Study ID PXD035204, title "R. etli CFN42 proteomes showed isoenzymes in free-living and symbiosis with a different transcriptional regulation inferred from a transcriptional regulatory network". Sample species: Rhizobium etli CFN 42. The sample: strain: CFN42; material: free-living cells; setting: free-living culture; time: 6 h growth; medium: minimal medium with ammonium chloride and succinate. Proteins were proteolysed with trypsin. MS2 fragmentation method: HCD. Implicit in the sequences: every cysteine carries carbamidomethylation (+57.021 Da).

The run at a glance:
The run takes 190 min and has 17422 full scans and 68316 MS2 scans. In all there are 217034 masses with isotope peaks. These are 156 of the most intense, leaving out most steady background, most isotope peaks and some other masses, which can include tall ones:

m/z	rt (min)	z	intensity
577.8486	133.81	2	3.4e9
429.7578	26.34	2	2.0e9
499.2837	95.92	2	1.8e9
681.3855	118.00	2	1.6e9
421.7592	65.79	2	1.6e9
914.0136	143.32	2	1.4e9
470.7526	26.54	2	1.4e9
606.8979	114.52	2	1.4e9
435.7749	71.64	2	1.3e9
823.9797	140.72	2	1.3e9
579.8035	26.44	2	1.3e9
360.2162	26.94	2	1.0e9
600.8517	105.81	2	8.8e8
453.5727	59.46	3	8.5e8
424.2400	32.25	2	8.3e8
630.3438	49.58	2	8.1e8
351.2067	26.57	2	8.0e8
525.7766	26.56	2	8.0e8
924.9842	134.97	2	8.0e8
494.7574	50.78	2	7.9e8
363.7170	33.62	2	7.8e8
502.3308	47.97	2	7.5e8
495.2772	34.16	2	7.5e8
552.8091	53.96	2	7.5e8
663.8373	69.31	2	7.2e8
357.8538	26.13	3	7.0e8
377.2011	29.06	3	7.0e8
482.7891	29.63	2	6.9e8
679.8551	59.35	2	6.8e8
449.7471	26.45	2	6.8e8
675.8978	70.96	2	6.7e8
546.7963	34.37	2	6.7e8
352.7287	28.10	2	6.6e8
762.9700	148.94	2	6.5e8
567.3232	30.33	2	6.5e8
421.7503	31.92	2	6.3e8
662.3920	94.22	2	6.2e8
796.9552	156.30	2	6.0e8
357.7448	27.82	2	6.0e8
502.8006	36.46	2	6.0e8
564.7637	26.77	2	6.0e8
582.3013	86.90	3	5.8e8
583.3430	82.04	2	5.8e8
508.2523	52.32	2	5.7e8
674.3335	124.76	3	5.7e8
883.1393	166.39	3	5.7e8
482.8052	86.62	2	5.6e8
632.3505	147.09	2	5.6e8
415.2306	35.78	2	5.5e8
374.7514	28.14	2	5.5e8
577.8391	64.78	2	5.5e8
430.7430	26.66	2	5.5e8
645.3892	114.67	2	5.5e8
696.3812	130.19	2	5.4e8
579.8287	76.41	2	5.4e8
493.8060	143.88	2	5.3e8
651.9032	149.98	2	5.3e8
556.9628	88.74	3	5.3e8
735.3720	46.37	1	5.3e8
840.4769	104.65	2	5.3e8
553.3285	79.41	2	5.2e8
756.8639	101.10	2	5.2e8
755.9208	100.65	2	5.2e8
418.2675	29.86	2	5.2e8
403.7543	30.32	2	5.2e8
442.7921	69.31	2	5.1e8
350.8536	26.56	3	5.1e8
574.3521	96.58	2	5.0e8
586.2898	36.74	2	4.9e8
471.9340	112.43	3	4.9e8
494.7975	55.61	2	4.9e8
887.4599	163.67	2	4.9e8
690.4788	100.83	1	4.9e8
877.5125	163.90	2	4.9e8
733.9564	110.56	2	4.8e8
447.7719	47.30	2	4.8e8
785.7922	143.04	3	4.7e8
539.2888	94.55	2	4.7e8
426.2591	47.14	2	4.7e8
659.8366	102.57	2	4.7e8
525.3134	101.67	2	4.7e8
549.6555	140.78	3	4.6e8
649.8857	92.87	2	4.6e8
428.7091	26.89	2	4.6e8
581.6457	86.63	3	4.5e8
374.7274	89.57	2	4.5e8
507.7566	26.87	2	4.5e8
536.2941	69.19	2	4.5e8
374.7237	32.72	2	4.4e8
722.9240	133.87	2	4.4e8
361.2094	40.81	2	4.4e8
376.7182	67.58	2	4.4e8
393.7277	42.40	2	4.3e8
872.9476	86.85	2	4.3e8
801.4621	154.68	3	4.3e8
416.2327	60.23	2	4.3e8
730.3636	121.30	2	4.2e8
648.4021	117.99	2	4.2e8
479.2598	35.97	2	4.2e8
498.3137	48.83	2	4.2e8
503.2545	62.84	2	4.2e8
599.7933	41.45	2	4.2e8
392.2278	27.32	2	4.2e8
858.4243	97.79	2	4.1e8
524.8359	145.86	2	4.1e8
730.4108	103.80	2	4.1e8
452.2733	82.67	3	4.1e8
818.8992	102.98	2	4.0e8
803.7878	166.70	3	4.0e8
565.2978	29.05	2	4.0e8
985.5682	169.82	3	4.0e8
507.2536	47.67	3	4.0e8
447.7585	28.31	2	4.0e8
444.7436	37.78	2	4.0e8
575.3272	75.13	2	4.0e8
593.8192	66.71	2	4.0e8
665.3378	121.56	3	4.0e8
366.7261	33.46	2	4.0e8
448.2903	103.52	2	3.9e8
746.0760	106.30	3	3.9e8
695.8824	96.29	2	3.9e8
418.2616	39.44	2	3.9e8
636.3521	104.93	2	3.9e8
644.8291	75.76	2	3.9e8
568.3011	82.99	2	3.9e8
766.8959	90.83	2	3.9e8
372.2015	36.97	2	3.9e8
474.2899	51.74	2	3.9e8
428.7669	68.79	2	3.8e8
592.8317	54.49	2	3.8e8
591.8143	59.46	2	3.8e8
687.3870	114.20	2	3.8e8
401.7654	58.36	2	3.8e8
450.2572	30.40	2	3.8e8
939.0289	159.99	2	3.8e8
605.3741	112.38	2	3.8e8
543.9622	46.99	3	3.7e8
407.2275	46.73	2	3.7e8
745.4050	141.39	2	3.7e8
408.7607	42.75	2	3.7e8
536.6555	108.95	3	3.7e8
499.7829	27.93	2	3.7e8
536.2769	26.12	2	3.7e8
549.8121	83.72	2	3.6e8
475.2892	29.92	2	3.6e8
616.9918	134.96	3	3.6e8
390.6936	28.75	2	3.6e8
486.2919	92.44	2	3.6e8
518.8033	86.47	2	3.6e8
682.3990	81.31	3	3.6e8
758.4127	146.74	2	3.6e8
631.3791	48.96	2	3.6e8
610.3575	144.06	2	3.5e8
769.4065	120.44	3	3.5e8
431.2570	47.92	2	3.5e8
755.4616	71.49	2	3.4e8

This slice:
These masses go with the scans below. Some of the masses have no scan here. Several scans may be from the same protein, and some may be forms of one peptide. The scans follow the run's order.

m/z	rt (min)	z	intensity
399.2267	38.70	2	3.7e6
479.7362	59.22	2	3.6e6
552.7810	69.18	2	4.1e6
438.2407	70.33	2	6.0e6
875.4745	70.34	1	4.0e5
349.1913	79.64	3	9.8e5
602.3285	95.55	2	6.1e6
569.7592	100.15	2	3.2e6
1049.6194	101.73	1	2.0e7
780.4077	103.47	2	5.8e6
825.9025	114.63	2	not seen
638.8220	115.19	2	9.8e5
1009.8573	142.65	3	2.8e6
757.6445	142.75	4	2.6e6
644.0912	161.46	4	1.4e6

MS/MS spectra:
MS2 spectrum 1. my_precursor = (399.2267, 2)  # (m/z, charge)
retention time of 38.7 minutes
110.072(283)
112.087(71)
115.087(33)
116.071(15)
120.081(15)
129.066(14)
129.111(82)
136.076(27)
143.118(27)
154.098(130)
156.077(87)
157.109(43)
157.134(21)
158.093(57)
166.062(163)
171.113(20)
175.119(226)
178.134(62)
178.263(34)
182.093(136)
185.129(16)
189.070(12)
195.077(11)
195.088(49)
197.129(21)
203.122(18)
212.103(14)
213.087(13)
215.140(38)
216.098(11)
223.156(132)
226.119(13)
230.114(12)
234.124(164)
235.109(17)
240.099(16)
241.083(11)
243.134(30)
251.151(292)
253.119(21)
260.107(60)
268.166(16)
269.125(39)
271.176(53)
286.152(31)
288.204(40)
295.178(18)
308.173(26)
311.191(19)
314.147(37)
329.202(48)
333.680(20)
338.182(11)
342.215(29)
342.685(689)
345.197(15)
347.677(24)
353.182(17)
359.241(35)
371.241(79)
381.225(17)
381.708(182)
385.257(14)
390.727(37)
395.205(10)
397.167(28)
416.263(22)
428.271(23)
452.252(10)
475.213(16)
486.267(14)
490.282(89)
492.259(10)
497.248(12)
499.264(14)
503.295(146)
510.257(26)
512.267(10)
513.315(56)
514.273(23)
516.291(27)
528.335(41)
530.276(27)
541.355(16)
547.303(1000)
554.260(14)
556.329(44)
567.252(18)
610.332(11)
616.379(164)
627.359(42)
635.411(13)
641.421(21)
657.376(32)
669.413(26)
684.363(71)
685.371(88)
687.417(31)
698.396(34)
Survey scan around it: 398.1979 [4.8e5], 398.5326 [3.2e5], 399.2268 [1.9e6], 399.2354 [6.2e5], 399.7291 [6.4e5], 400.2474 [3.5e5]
Proposed sequence: LHGMAIR
Match confidence: 0.99
Competing matches: nothing close
From: Galactosyltransferase protein (lpcA, Q2K5X3)
Fragment assignments: y5+ at 547.30; y6++ at 342.69; b2+ at 251.15; immonium H at 110.07; y1+ at 175.12; a2+ at 223.16; y4+ at 490.28; immonium R-NH3 at 112.09; y6+ at 684.36; internal GMA at 260.11; y1-NH3+ at 158.09; y2-NH3+ at 271.18; internal HG at 195.09; y1-H2O+ at 157.11; y2+ at 288.20; y3+ at 359.24; y3-NH3+ at 342.22; internal HGMA at 397.17; y5-NH3+ at 530.28; b3+ at 308.17; internal AI-CO at 157.13; internal AI at 185.13; internal GM at 189.07

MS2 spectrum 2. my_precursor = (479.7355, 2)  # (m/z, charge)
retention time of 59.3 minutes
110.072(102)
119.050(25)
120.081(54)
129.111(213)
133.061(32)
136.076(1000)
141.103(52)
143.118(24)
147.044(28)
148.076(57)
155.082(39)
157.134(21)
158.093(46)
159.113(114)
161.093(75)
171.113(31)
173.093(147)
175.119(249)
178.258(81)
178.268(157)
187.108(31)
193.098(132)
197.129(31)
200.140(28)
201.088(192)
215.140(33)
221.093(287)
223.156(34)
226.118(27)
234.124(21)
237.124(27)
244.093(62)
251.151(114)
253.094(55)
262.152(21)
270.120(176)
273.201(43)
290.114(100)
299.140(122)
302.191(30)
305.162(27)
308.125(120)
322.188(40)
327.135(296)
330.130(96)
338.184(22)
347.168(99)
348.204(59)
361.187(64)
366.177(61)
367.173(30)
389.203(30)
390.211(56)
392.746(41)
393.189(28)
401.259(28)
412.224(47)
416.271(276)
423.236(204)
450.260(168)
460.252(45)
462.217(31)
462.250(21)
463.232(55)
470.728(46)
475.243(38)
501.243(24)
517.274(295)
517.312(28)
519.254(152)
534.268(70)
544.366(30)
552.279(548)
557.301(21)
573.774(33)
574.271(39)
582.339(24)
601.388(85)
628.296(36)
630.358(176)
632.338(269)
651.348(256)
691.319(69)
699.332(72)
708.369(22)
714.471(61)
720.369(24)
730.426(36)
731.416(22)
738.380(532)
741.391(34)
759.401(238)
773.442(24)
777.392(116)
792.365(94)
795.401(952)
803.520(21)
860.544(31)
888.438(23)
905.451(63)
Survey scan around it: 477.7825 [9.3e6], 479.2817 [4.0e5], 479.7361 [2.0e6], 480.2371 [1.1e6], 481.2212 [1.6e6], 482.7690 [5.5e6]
Proposed sequence: YGSVETFR
Match confidence: 0.99
Competing matches: nothing close
From: Hypothetical conserved protein (RHE_CH03224, Q2K598)
Fragment assignments: immonium Y at 136.08; y7+ at 795.40; y4+ at 552.28; y6+ at 738.38; b2+ at 221.09; y5+ at 651.35; y1+ at 175.12; y3+ at 423.24; a2+ at 193.10; b3+ at 308.13; y7-H2O+ at 777.39; internal SV-CO at 159.11; b3-H2O+ at 290.11; y4-H2O+ at 534.27; immonium F at 120.08; y1-NH3+ at 158.09; precursor-H2O++ at 470.73; y2+ at 322.19; internal SV at 187.11; y7-H2O++ at 389.20; y2-NH3+ at 305.16; y6-H2O+ at 720.37
Probably mixed in: AEELGLGDR (2+), giving b2+ at 201.09; b3+ at 330.13; y3+ at 347.17; y4+ at 460.25; y5+ at 517.27; y6+ at 630.36; y7+ at 759.40; y8+ at 888.44

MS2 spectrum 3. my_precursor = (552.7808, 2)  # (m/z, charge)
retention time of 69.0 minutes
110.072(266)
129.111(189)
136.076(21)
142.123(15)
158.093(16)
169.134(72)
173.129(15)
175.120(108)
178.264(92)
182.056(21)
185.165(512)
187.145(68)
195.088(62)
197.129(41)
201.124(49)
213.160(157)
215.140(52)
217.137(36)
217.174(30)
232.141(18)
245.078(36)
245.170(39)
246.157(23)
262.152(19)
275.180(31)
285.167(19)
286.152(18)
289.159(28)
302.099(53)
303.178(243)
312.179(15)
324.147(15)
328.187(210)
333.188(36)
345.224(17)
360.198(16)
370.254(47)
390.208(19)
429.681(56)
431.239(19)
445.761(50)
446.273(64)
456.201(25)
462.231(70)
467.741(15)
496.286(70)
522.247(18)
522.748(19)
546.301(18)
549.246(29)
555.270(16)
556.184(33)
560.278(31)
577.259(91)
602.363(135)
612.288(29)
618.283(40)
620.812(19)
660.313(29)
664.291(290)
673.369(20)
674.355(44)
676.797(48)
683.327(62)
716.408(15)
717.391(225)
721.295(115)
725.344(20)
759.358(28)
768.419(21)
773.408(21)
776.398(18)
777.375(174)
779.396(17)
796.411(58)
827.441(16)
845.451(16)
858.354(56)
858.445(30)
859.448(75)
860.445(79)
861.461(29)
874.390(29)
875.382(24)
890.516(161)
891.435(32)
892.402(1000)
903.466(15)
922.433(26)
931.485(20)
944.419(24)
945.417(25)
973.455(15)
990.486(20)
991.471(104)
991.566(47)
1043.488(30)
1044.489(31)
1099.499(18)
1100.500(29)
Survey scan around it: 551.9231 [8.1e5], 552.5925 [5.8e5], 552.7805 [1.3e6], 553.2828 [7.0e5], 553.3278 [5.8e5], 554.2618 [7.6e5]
Proposed sequence: LVDLSDEASR
Match confidence: 0.99
Competing matches: nothing close
From: Glutathione S-transferase protein (gstch9, Q2K7I4)
Fragment assignments: y8+ at 892.40; a2+ at 185.17; y6+ at 664.29; b3+ at 328.19; y7+ at 777.38; b2+ at 213.16; y1+ at 175.12; y9+ at 991.47; y5+ at 577.26; y4+ at 462.23; internal LS at 201.12; internal DE at 245.08; y3+ at 333.19; y8-H2O+ at 874.39; y7-H2O+ at 759.36; y8-NH3+ at 875.38; y2+ at 262.15; y1-NH3+ at 158.09; y9-H2O+ at 973.46; internal LS-CO at 173.13

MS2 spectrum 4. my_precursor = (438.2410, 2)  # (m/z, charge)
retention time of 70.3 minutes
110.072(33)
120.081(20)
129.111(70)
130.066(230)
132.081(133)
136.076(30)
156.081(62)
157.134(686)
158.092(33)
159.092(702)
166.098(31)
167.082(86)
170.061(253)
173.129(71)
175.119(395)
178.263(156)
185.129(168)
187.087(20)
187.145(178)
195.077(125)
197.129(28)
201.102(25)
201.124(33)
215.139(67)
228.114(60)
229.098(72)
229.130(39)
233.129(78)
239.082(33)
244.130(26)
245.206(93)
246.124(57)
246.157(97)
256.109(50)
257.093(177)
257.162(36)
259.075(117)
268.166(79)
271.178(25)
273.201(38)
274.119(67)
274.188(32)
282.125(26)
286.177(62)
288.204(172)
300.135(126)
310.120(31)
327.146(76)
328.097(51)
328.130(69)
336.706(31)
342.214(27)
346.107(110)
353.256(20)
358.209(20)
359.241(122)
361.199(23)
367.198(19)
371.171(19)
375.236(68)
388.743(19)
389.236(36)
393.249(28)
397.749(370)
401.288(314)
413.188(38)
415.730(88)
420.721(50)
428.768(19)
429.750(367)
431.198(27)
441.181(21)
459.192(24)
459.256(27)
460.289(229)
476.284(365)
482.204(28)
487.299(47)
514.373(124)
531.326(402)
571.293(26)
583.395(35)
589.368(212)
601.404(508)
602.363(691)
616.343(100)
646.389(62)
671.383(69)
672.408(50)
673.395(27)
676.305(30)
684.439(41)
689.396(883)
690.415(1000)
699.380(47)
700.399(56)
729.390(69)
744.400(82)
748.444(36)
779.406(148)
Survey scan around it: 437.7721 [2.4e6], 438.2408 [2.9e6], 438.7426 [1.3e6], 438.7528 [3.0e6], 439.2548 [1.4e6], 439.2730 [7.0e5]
Proposed sequence: WSAATLAR
Match confidence: 0.99
Competing matches: nothing close
From: Galactosyltransferase protein (lpcA, Q2K5X3)
Fragment assignments: y7+ at 689.40; immonium W at 159.09; y6+ at 602.36; y5+ at 531.33; y1+ at 175.12; y4+ at 460.29; y3+ at 359.24; y2+ at 246.16; b3-H2O+ at 327.15; y7-H2O+ at 671.38; b2+ at 274.12; a2+ at 246.12; b2-H2O+ at 256.11; y2-NH3+ at 229.13; y5-H2O++ at 257.16; y1-NH3+ at 158.09; y3-NH3+ at 342.21; internal AAT at 244.13
Probably mixed in: AITLTTVR (2+), giving b2+ at 185.13; y2+ at 274.19; b3+ at 286.18; y3+ at 375.24; y4+ at 476.28; y5+ at 589.37; y6+ at 690.42

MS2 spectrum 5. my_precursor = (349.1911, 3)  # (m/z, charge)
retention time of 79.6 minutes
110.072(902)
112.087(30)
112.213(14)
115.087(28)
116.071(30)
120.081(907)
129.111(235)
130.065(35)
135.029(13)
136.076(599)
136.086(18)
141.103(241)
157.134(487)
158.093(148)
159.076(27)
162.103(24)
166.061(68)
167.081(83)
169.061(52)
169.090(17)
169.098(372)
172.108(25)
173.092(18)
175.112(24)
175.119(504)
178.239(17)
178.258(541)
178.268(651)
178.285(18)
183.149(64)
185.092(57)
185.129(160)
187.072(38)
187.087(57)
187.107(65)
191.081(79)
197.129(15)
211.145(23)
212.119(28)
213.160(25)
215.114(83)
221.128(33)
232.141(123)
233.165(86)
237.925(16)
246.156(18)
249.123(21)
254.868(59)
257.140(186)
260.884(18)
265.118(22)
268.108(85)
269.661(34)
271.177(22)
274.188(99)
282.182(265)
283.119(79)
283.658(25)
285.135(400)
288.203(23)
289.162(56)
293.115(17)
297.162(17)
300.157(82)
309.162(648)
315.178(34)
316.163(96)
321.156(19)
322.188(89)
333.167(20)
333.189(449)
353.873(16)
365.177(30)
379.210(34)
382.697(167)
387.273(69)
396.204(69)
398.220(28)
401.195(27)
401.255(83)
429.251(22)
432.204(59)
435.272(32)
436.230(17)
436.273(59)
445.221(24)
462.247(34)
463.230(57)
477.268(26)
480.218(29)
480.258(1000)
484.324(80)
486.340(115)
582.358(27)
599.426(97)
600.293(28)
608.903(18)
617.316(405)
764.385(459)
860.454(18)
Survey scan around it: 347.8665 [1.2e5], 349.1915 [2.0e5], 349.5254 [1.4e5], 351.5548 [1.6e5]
Proposed sequence: PAIFHFTGR
Match confidence: 0.99
Competing matches: nothing close
From: Galactosyltransferase protein (lpcA, Q2K5X3)
Fragment assignments: y4+ at 480.26; immonium F at 120.08; immonium H at 110.07; y5++ at 309.16; y1+ at 175.12; internal AI-CO at 157.13; y6+ at 764.39; y3+ at 333.19; y5+ at 617.32; internal FH at 285.14; b2+ at 169.10; b3+ at 282.18; a2+ at 141.10; internal FH-CO at 257.14; y6++ at 382.70; internal AI at 185.13; y1-NH3+ at 158.09; y2+ at 232.14; y3-NH3+ at 316.16; a4+ at 401.26; y2-NH3+ at 215.11; y5-H2O++ at 300.16; internal FHF at 432.20; y4-NH3+ at 463.23; y3-H2O+ at 315.18; y4-H2O+ at 462.25; internal FT-CO at 221.13; immonium R-NH3 at 112.09; internal IFH at 398.22; y5-NH3+ at 600.29; internal TG at 159.08; b5++ at 283.66; b4+ at 429.25; internal FT at 249.12; b8++ at 436.23

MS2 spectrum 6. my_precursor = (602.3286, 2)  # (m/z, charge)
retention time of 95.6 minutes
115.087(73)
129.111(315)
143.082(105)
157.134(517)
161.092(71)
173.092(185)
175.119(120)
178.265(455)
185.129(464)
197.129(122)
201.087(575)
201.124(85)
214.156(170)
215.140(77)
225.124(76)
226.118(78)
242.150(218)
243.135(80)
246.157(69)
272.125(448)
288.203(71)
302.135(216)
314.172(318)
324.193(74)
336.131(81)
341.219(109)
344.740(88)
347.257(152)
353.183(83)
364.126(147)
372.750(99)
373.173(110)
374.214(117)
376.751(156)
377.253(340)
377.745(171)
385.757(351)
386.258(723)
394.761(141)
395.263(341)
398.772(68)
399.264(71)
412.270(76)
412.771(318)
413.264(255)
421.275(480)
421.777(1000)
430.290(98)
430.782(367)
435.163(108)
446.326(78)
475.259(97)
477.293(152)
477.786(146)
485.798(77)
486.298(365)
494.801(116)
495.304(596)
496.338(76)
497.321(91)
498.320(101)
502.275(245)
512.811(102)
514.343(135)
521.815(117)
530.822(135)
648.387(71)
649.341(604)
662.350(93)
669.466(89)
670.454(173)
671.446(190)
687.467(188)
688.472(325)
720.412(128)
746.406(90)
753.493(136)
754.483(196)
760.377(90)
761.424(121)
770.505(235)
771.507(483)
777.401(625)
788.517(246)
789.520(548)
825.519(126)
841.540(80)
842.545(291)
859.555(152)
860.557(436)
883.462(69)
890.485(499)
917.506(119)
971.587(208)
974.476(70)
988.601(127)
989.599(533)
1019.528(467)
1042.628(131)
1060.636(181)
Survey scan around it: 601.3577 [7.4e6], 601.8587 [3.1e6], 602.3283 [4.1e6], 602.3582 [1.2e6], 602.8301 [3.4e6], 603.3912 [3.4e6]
Proposed sequence: ALELQFQQAR
Match confidence: 0.99
Competing matches: nothing close
From: Transcription elongation factor protein (greB, Q2K7A8)
Fragment assignments: y6+ at 777.40; y5+ at 649.34; a2+ at 157.13; y7+ at 890.49; y8+ at 1019.53; b2+ at 185.13; b3+ at 314.17; y4+ at 502.28; y1+ at 175.12; y3+ at 374.21; y6-NH3+ at 760.38; y2+ at 246.16

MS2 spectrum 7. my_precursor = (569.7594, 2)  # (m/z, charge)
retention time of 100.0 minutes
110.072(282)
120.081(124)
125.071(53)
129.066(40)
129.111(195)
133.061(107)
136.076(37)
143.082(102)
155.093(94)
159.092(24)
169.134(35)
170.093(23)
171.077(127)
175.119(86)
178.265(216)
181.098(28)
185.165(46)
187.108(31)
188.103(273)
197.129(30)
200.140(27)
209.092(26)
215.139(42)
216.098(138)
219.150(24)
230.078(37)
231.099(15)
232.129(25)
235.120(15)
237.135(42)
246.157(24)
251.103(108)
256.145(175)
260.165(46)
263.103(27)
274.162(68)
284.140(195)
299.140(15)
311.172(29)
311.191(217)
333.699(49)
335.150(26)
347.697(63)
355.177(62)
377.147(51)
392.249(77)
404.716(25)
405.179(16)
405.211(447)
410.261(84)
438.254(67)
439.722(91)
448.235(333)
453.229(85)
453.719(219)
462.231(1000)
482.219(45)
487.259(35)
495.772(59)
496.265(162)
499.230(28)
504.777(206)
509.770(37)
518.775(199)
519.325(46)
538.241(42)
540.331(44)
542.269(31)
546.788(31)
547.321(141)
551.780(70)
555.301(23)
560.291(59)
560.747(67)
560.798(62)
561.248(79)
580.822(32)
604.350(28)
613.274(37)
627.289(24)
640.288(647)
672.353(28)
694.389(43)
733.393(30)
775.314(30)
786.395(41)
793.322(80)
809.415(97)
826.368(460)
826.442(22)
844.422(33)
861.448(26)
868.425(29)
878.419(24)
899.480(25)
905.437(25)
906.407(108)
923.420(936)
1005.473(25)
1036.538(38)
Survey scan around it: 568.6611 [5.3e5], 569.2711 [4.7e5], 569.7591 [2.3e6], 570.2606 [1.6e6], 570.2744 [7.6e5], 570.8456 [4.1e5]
Proposed sequence: NTPWASFCR
Match confidence: 0.99
Competing matches: nothing close
From: Galactosyltransferase protein (lpcA, Q2K5X3)
Fragment assignments: y7+ at 923.42; y5+ at 640.29; y6+ at 826.37; a2+ at 188.10; b2+ at 216.10; immonium F at 120.08; y1+ at 175.12; precursor-NH3++ at 561.25; internal PWA at 355.18; y3+ at 482.22; b4+ at 499.23; y2+ at 335.15; immonium W at 159.09; y6-NH3++ at 405.18

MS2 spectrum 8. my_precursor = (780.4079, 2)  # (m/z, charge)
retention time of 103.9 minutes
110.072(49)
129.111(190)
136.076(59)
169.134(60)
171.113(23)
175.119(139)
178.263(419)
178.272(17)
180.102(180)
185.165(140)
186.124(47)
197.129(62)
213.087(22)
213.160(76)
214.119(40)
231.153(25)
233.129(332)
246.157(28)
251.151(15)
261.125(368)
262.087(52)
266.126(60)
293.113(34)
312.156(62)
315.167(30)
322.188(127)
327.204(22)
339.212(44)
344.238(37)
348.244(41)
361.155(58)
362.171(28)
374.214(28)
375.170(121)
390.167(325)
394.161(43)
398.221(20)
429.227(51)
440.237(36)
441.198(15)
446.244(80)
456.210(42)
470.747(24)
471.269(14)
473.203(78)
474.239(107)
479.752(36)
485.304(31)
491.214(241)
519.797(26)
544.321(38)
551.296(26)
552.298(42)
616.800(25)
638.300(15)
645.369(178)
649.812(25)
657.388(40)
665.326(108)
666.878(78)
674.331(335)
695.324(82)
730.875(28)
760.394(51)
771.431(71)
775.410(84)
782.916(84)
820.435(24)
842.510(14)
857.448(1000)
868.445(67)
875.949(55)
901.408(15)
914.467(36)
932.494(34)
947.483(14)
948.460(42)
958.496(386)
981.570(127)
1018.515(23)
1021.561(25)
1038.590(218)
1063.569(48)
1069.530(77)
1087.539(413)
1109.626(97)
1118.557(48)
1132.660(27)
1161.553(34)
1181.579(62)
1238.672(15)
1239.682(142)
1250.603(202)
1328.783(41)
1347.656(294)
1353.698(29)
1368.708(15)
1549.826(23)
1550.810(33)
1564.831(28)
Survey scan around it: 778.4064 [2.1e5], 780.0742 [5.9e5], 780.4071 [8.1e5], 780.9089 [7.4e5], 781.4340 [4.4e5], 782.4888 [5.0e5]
Proposed sequence: VLPYETPDTGLQAR
Match confidence: 0.99
Competing matches: nothing close
From: Galactosyltransferase protein (lpcA, Q2K5X3)
Fragment assignments: y8+ at 857.45; y10+ at 1087.54; y9+ at 958.50; internal PY at 261.13; y12++ at 674.33; internal PY-CO at 233.13; internal PYE at 390.17; y12+ at 1347.66; internal PYET at 491.21; y11+ at 1250.60; y6+ at 645.37; a2+ at 185.17; y1+ at 175.12; y12-H2O++ at 665.33; y10-H2O+ at 1069.53; b2+ at 213.16; immonium Y at 136.08; y8++ at 429.23; y7+ at 760.39; internal YET at 394.16; y5+ at 544.32; y9++ at 479.75; internal YE at 293.11; y3+ at 374.21; y2+ at 246.16; y13++ at 730.88; y11-H2O++ at 616.80; y9-H2O++ at 470.75; internal GL at 171.11; internal PD at 213.09

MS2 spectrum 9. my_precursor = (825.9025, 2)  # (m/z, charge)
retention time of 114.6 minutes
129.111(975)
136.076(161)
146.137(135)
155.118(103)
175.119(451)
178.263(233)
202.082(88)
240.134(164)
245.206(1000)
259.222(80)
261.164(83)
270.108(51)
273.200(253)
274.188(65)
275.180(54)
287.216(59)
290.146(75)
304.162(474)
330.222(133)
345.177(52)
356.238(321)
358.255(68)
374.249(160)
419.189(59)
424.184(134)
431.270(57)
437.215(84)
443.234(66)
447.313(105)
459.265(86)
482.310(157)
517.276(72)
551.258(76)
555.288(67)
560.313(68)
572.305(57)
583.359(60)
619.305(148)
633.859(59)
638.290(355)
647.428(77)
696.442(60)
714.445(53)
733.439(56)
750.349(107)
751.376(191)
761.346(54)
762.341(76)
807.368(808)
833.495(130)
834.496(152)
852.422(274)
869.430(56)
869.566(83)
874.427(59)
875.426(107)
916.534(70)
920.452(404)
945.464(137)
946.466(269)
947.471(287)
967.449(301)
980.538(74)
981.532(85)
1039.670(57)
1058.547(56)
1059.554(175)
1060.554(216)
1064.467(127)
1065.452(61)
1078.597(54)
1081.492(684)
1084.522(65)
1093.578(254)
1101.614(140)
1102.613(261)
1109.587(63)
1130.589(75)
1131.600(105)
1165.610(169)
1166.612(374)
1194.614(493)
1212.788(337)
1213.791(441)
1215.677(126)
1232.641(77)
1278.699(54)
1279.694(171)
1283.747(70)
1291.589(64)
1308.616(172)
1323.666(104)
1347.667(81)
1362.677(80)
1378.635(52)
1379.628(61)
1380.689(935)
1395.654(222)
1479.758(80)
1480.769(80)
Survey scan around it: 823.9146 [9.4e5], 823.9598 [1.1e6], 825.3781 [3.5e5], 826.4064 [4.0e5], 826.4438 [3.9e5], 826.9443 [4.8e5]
Proposed sequence: AAYDTAIAIEDVNER
Match confidence: 0.90
Competing matches: nothing close
From: Transcription elongation factor protein (greB, Q2K7A8)
Fragment assignments: y2+ at 304.16; y1+ at 175.12; immonium Y at 136.08; y8+ at 945.46; y4+ at 517.28; y7+ at 874.43; y9+ at 1058.55; y6+ at 761.35
Probably mixed in: GTVSNLNDTISNFDR (2+), giving y2+ at 290.15; b4+ at 345.18; y3+ at 437.22; y4+ at 551.26; b6+ at 572.31; y5+ at 638.29; y6+ at 751.38; y7+ at 852.42; y8+ at 967.45; y9+ at 1081.49; y11+ at 1308.62; y12+ at 1395.65

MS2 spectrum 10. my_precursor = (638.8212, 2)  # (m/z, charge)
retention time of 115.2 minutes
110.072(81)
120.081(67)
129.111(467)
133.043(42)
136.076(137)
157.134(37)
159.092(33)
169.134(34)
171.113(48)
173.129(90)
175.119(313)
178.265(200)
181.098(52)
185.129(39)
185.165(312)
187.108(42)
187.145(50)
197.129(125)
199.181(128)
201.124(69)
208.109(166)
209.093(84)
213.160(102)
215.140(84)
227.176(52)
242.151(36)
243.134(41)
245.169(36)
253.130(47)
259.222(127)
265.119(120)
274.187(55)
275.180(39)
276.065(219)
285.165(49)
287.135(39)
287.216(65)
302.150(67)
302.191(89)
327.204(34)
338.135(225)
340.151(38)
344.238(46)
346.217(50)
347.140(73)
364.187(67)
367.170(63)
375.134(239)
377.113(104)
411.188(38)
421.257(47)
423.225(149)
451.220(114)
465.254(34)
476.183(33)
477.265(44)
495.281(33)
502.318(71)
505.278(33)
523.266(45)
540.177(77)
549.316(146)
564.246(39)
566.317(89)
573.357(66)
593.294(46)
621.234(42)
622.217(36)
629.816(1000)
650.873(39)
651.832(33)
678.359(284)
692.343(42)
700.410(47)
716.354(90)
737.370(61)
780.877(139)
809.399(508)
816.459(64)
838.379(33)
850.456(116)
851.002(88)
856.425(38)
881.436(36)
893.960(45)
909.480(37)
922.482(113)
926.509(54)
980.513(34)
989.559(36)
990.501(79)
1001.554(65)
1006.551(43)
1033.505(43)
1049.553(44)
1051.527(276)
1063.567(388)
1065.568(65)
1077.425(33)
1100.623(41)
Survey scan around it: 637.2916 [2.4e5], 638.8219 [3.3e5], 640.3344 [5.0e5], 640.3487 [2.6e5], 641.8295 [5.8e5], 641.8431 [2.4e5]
Proposed sequence: QPEIMEQFVR
Match confidence: 0.99
Competing matches: nothing close
From: Hypothetical conserved protein (RHE_CH03224, Q2K598)
Fragment assignments: precursor-H2O++ at 629.82; y6+ at 809.40; y1+ at 175.12; y5+ at 678.36; y8+ at 1051.53; b3-NH3+ at 338.14; b2-H2O+ at 208.11; y4+ at 549.32; b4-NH3+ at 451.22; y7+ at 922.48; b2-NH3+ at 209.09; immonium F at 120.08; y2+ at 274.19; y3+ at 421.26; b7-H2O+ at 838.38

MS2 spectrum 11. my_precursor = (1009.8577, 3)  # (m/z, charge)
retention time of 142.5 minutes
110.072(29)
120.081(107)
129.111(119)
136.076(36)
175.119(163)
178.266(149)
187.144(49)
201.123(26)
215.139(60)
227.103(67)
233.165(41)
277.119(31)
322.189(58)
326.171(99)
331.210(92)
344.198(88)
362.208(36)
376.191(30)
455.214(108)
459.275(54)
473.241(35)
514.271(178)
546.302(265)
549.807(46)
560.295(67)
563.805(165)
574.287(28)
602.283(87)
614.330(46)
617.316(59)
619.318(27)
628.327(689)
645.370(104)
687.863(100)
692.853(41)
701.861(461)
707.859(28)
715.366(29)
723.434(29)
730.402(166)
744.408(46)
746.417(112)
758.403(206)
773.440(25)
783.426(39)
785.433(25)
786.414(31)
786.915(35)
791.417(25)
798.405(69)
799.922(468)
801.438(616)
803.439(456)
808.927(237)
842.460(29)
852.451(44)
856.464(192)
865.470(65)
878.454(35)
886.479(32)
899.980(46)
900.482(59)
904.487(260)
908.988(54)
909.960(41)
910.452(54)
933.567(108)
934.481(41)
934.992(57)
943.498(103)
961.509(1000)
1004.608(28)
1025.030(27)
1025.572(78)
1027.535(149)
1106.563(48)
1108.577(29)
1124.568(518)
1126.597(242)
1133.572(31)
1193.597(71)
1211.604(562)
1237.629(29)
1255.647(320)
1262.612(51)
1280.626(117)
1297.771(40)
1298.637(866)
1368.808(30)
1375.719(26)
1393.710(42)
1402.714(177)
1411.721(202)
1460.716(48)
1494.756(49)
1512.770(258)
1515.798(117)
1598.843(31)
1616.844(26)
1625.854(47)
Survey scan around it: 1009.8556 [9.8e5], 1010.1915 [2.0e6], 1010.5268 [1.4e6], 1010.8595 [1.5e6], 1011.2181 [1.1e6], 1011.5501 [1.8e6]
Proposed sequence: ALHHTGLAPEVEFITLSSYGTGTVSQGVR
Match confidence: 0.99
Competing matches: nothing close
From: Hypoxanthine phosphoribosyltransferase (hpt, Q2K3N8)
Fragment assignments: y10+ at 961.51; y13+ at 1298.64; b12++ at 628.33; b8+ at 801.44; y12+ at 1211.60; y11+ at 1124.57; b15-H2O++ at 799.92; b13++ at 701.86; y8+ at 803.44; b12+ at 1255.65; y5+ at 546.30; y9+ at 904.49; y15+ at 1512.77; b11+ at 1126.60; b15++ at 808.93; b14++ at 758.40; y14+ at 1411.72; b16-H2O++ at 856.46; b10++ at 514.27; b13+ at 1402.71; b7+ at 730.40; b11++ at 563.81; y1+ at 175.12; b10+ at 1027.54; b14+ at 1515.80; y13-H2O+ at 1280.63; y7+ at 746.42; internal PEVE at 455.21; immonium F at 120.08; y6+ at 645.37; y10-H2O+ at 943.50; internal PEV at 326.17; y3+ at 331.21; internal FIT-H2O at 344.20; internal PEVEF at 602.28; y12-H2O+ at 1193.60; internal PE at 227.10; b5+ at 560.30; b16++ at 865.47; internal IT at 215.14; b17-H2O++ isotope at 900.48; b6+ at 617.32; b3+ at 322.19; b17++ at 908.99; internal IT-CO at 187.14; y15-H2O+ at 1494.76; y11-H2O+ at 1106.56; y16+ at 1625.85; b17-H2O++ at 899.98; y14-H2O+ at 1393.71; b13-H2O++ at 692.85; b8-H2O+ at 783.43; internal FIT at 362.21; immonium Y at 136.08; y17-NH3++ at 878.45; y9-H2O+ at 886.48; y8-NH3+ at 786.41; b15-H2O+ at 1598.84; internal EF at 277.12; internal VEF at 376.19; immonium H at 110.07; b12-H2O+ at 1237.63; internal PEVEFI at 715.37; b19-H2O++ at 1025.03; b12-H2O++ at 619.32; internal LS at 201.12; b15+ at 1616.84; y8-H2O+ at 785.43; a8+ at 773.44

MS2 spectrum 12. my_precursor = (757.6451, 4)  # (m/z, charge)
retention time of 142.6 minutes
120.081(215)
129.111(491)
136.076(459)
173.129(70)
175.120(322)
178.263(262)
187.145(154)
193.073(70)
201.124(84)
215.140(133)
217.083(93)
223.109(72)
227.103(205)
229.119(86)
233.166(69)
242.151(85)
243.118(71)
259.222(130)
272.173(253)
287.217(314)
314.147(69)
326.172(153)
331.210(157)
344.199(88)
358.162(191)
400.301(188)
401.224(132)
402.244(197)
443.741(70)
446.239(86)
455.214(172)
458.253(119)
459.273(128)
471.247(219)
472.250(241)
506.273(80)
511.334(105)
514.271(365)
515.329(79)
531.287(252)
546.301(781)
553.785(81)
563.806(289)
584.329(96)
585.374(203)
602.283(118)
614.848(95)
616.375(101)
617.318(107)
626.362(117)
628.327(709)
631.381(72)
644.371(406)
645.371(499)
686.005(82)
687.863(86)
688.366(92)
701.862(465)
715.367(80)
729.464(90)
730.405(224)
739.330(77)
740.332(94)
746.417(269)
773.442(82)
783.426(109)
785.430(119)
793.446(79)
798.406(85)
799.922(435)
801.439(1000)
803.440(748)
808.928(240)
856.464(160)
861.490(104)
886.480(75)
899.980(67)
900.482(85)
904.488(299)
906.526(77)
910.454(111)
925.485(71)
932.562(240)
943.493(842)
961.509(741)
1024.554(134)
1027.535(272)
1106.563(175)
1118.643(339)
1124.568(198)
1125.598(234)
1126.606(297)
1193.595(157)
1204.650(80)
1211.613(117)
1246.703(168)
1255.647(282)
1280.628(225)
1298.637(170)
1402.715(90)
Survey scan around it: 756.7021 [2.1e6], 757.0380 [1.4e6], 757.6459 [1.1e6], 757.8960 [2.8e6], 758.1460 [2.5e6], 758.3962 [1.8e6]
The same neutral mass as scan 11, in a different charge state and at about the same time. Recurring here: that scan's y6+, y7+, y8+, y9+, y10+, y11+, y12+ and y13+.
Proposed sequence: ALHHTGLAPEVEFITLSSYGTGTVSQGVR
Match confidence: 0.99
Competing matches: nothing close
From: Hypoxanthine phosphoribosyltransferase (hpt, Q2K3N8)
Fragment assignments: b8+ at 801.44; y10-H2O+ at 943.49; y5+ at 546.30; y8+ at 803.44; y10+ at 961.51; b12++ at 628.33; y6+ at 645.37; b13++ at 701.86; immonium Y at 136.08; b15-H2O++ at 799.92; b10++ at 514.27; y1+ at 175.12; y9+ at 904.49; b11+ at 1126.61; b11++ at 563.81; b12+ at 1255.65; b10+ at 1027.54; y7+ at 746.42; y10-H2O++ at 472.25; b15++ at 808.93; y13-H2O+ at 1280.63; b7+ at 730.41; immonium F at 120.08; internal PE at 227.10; y11+ at 1124.57; internal EVE at 358.16; y11-H2O+ at 1106.56; internal PEVE at 455.21; y13+ at 1298.64; b16-H2O++ at 856.46; y3+ at 331.21; y12-H2O+ at 1193.60; internal IT-CO at 187.15; internal PEV at 326.17; internal IT at 215.14; b8++ at 401.22; y4+ at 459.27; y8-H2O+ at 785.43; internal PEVEF at 602.28; y12+ at 1211.61; b8-H2O+ at 783.43; b6+ at 617.32; b13+ at 1402.72; internal EV at 229.12; internal GLA at 242.15; b17-H2O++ isotope at 900.48; internal LS at 201.12; a8+ at 773.44; y11-H2O++ at 553.79; internal PEVEFI at 715.37; y9-H2O+ at 886.48; internal LS-CO at 173.13; y9-H2O++ at 443.74; b17-H2O++ at 899.98

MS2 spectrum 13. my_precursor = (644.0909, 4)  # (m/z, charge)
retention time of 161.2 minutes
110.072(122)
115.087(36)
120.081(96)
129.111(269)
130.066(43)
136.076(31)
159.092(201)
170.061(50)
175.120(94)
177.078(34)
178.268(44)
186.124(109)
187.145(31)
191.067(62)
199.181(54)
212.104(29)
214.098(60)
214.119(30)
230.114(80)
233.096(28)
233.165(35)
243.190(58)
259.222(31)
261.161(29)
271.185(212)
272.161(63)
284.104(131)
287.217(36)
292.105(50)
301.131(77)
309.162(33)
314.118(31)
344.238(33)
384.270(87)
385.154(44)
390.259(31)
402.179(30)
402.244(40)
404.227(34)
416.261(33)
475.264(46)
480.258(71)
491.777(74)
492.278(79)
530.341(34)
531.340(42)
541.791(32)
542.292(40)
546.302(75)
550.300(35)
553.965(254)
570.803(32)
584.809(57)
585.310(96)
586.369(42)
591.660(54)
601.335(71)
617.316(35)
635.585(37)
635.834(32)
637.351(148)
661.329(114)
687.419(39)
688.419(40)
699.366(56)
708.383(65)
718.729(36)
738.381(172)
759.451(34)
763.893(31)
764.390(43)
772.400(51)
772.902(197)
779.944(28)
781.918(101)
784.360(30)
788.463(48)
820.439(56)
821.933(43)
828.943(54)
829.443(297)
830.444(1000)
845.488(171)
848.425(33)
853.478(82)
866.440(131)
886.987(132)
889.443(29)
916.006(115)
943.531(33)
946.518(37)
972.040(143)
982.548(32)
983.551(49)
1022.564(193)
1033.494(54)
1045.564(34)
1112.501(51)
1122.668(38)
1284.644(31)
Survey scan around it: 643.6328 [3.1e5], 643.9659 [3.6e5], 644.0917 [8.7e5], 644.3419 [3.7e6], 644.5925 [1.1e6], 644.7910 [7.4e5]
Against scan 5, this peptide measures about 1527.78 Da heavier. The peaks in common include scan 5's y1+, y4+, y5+, y5++ and y6+.
Proposed sequence: WNTQTGLLPFVDRPAIFHFTGR
Match confidence: 0.99
Competing matches: nothing close
From: Galactosyltransferase protein (lpcA, Q2K5X3)
Fragment assignments: y14++ at 830.44; y14+++ at 553.97; immonium W at 159.09; y18++ at 1022.56; y17++ at 972.04; y15++ at 886.99; b2-NH3+ at 284.10; immonium H at 110.07; y13++ at 781.92; immonium F at 120.08; y1+ at 175.12; internal TQ at 230.11; b2+ at 301.13; y4+ at 480.26; y10++ at 601.34; y12++ at 708.38; internal TGL at 272.16; y15+++ at 591.66; b3-NH3+ at 385.15; y14-NH3++ at 821.93; y6+ at 764.39; internal IF-CO at 233.17; y5+ at 617.32; y9+ at 1045.56; y5++ at 309.16; y16++ at 943.53; b7-NH3+ at 784.36; b3+ at 402.18; internal TQ-H2O at 212.10; internal IF at 261.16

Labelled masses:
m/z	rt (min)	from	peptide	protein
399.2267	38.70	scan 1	LHGMAIR	lpcA
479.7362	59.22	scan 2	YGSVETFR	Hypothetical conserved protein (Q2K598)
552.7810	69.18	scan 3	LVDLSDEASR	gstch9
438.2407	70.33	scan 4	WSAATLAR	lpcA
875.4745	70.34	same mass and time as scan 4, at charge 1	WSAATLAR	lpcA
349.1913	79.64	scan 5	PAIFHFTGR	lpcA
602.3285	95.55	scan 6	ALELQFQQAR	greB
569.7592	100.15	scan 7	NTPWASFCR	lpcA
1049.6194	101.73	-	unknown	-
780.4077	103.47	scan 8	VLPYETPDTGLQAR	lpcA
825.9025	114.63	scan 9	AAYDTAIAIEDVNER	greB
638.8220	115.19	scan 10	QPEIMEQFVR	Hypothetical conserved protein (Q2K598)
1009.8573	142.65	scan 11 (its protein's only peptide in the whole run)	ALHHTGLAPEVEFITLSSYGTGTVSQGVR	hpt (rests on one peptide)
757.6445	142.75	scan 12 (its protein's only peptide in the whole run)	ALHHTGLAPEVEFITLSSYGTGTVSQGVR	hpt (rests on one peptide)
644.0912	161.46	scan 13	WNTQTGLLPFVDRPAIFHFTGR	lpcA

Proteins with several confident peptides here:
- Scans 1, 4, 5, 7, 8 and 13: 6 peptides of Galactosyltransferase protein (lpcA, Q2K5X3). These scans cover residues 89-109, 112-119, 244-265 and 290-298 of its 333 residues.
- Scans 2 and 10: 2 peptides of Hypothetical conserved protein (RHE_CH03224, Q2K598). These scans cover residues 145-152 and 334-343 of its 457 residues.
- Scans 6 and 9: 2 peptides of Transcription elongation factor protein (greB, Q2K7A8). These scans cover residues 38-62 of its 160 residues.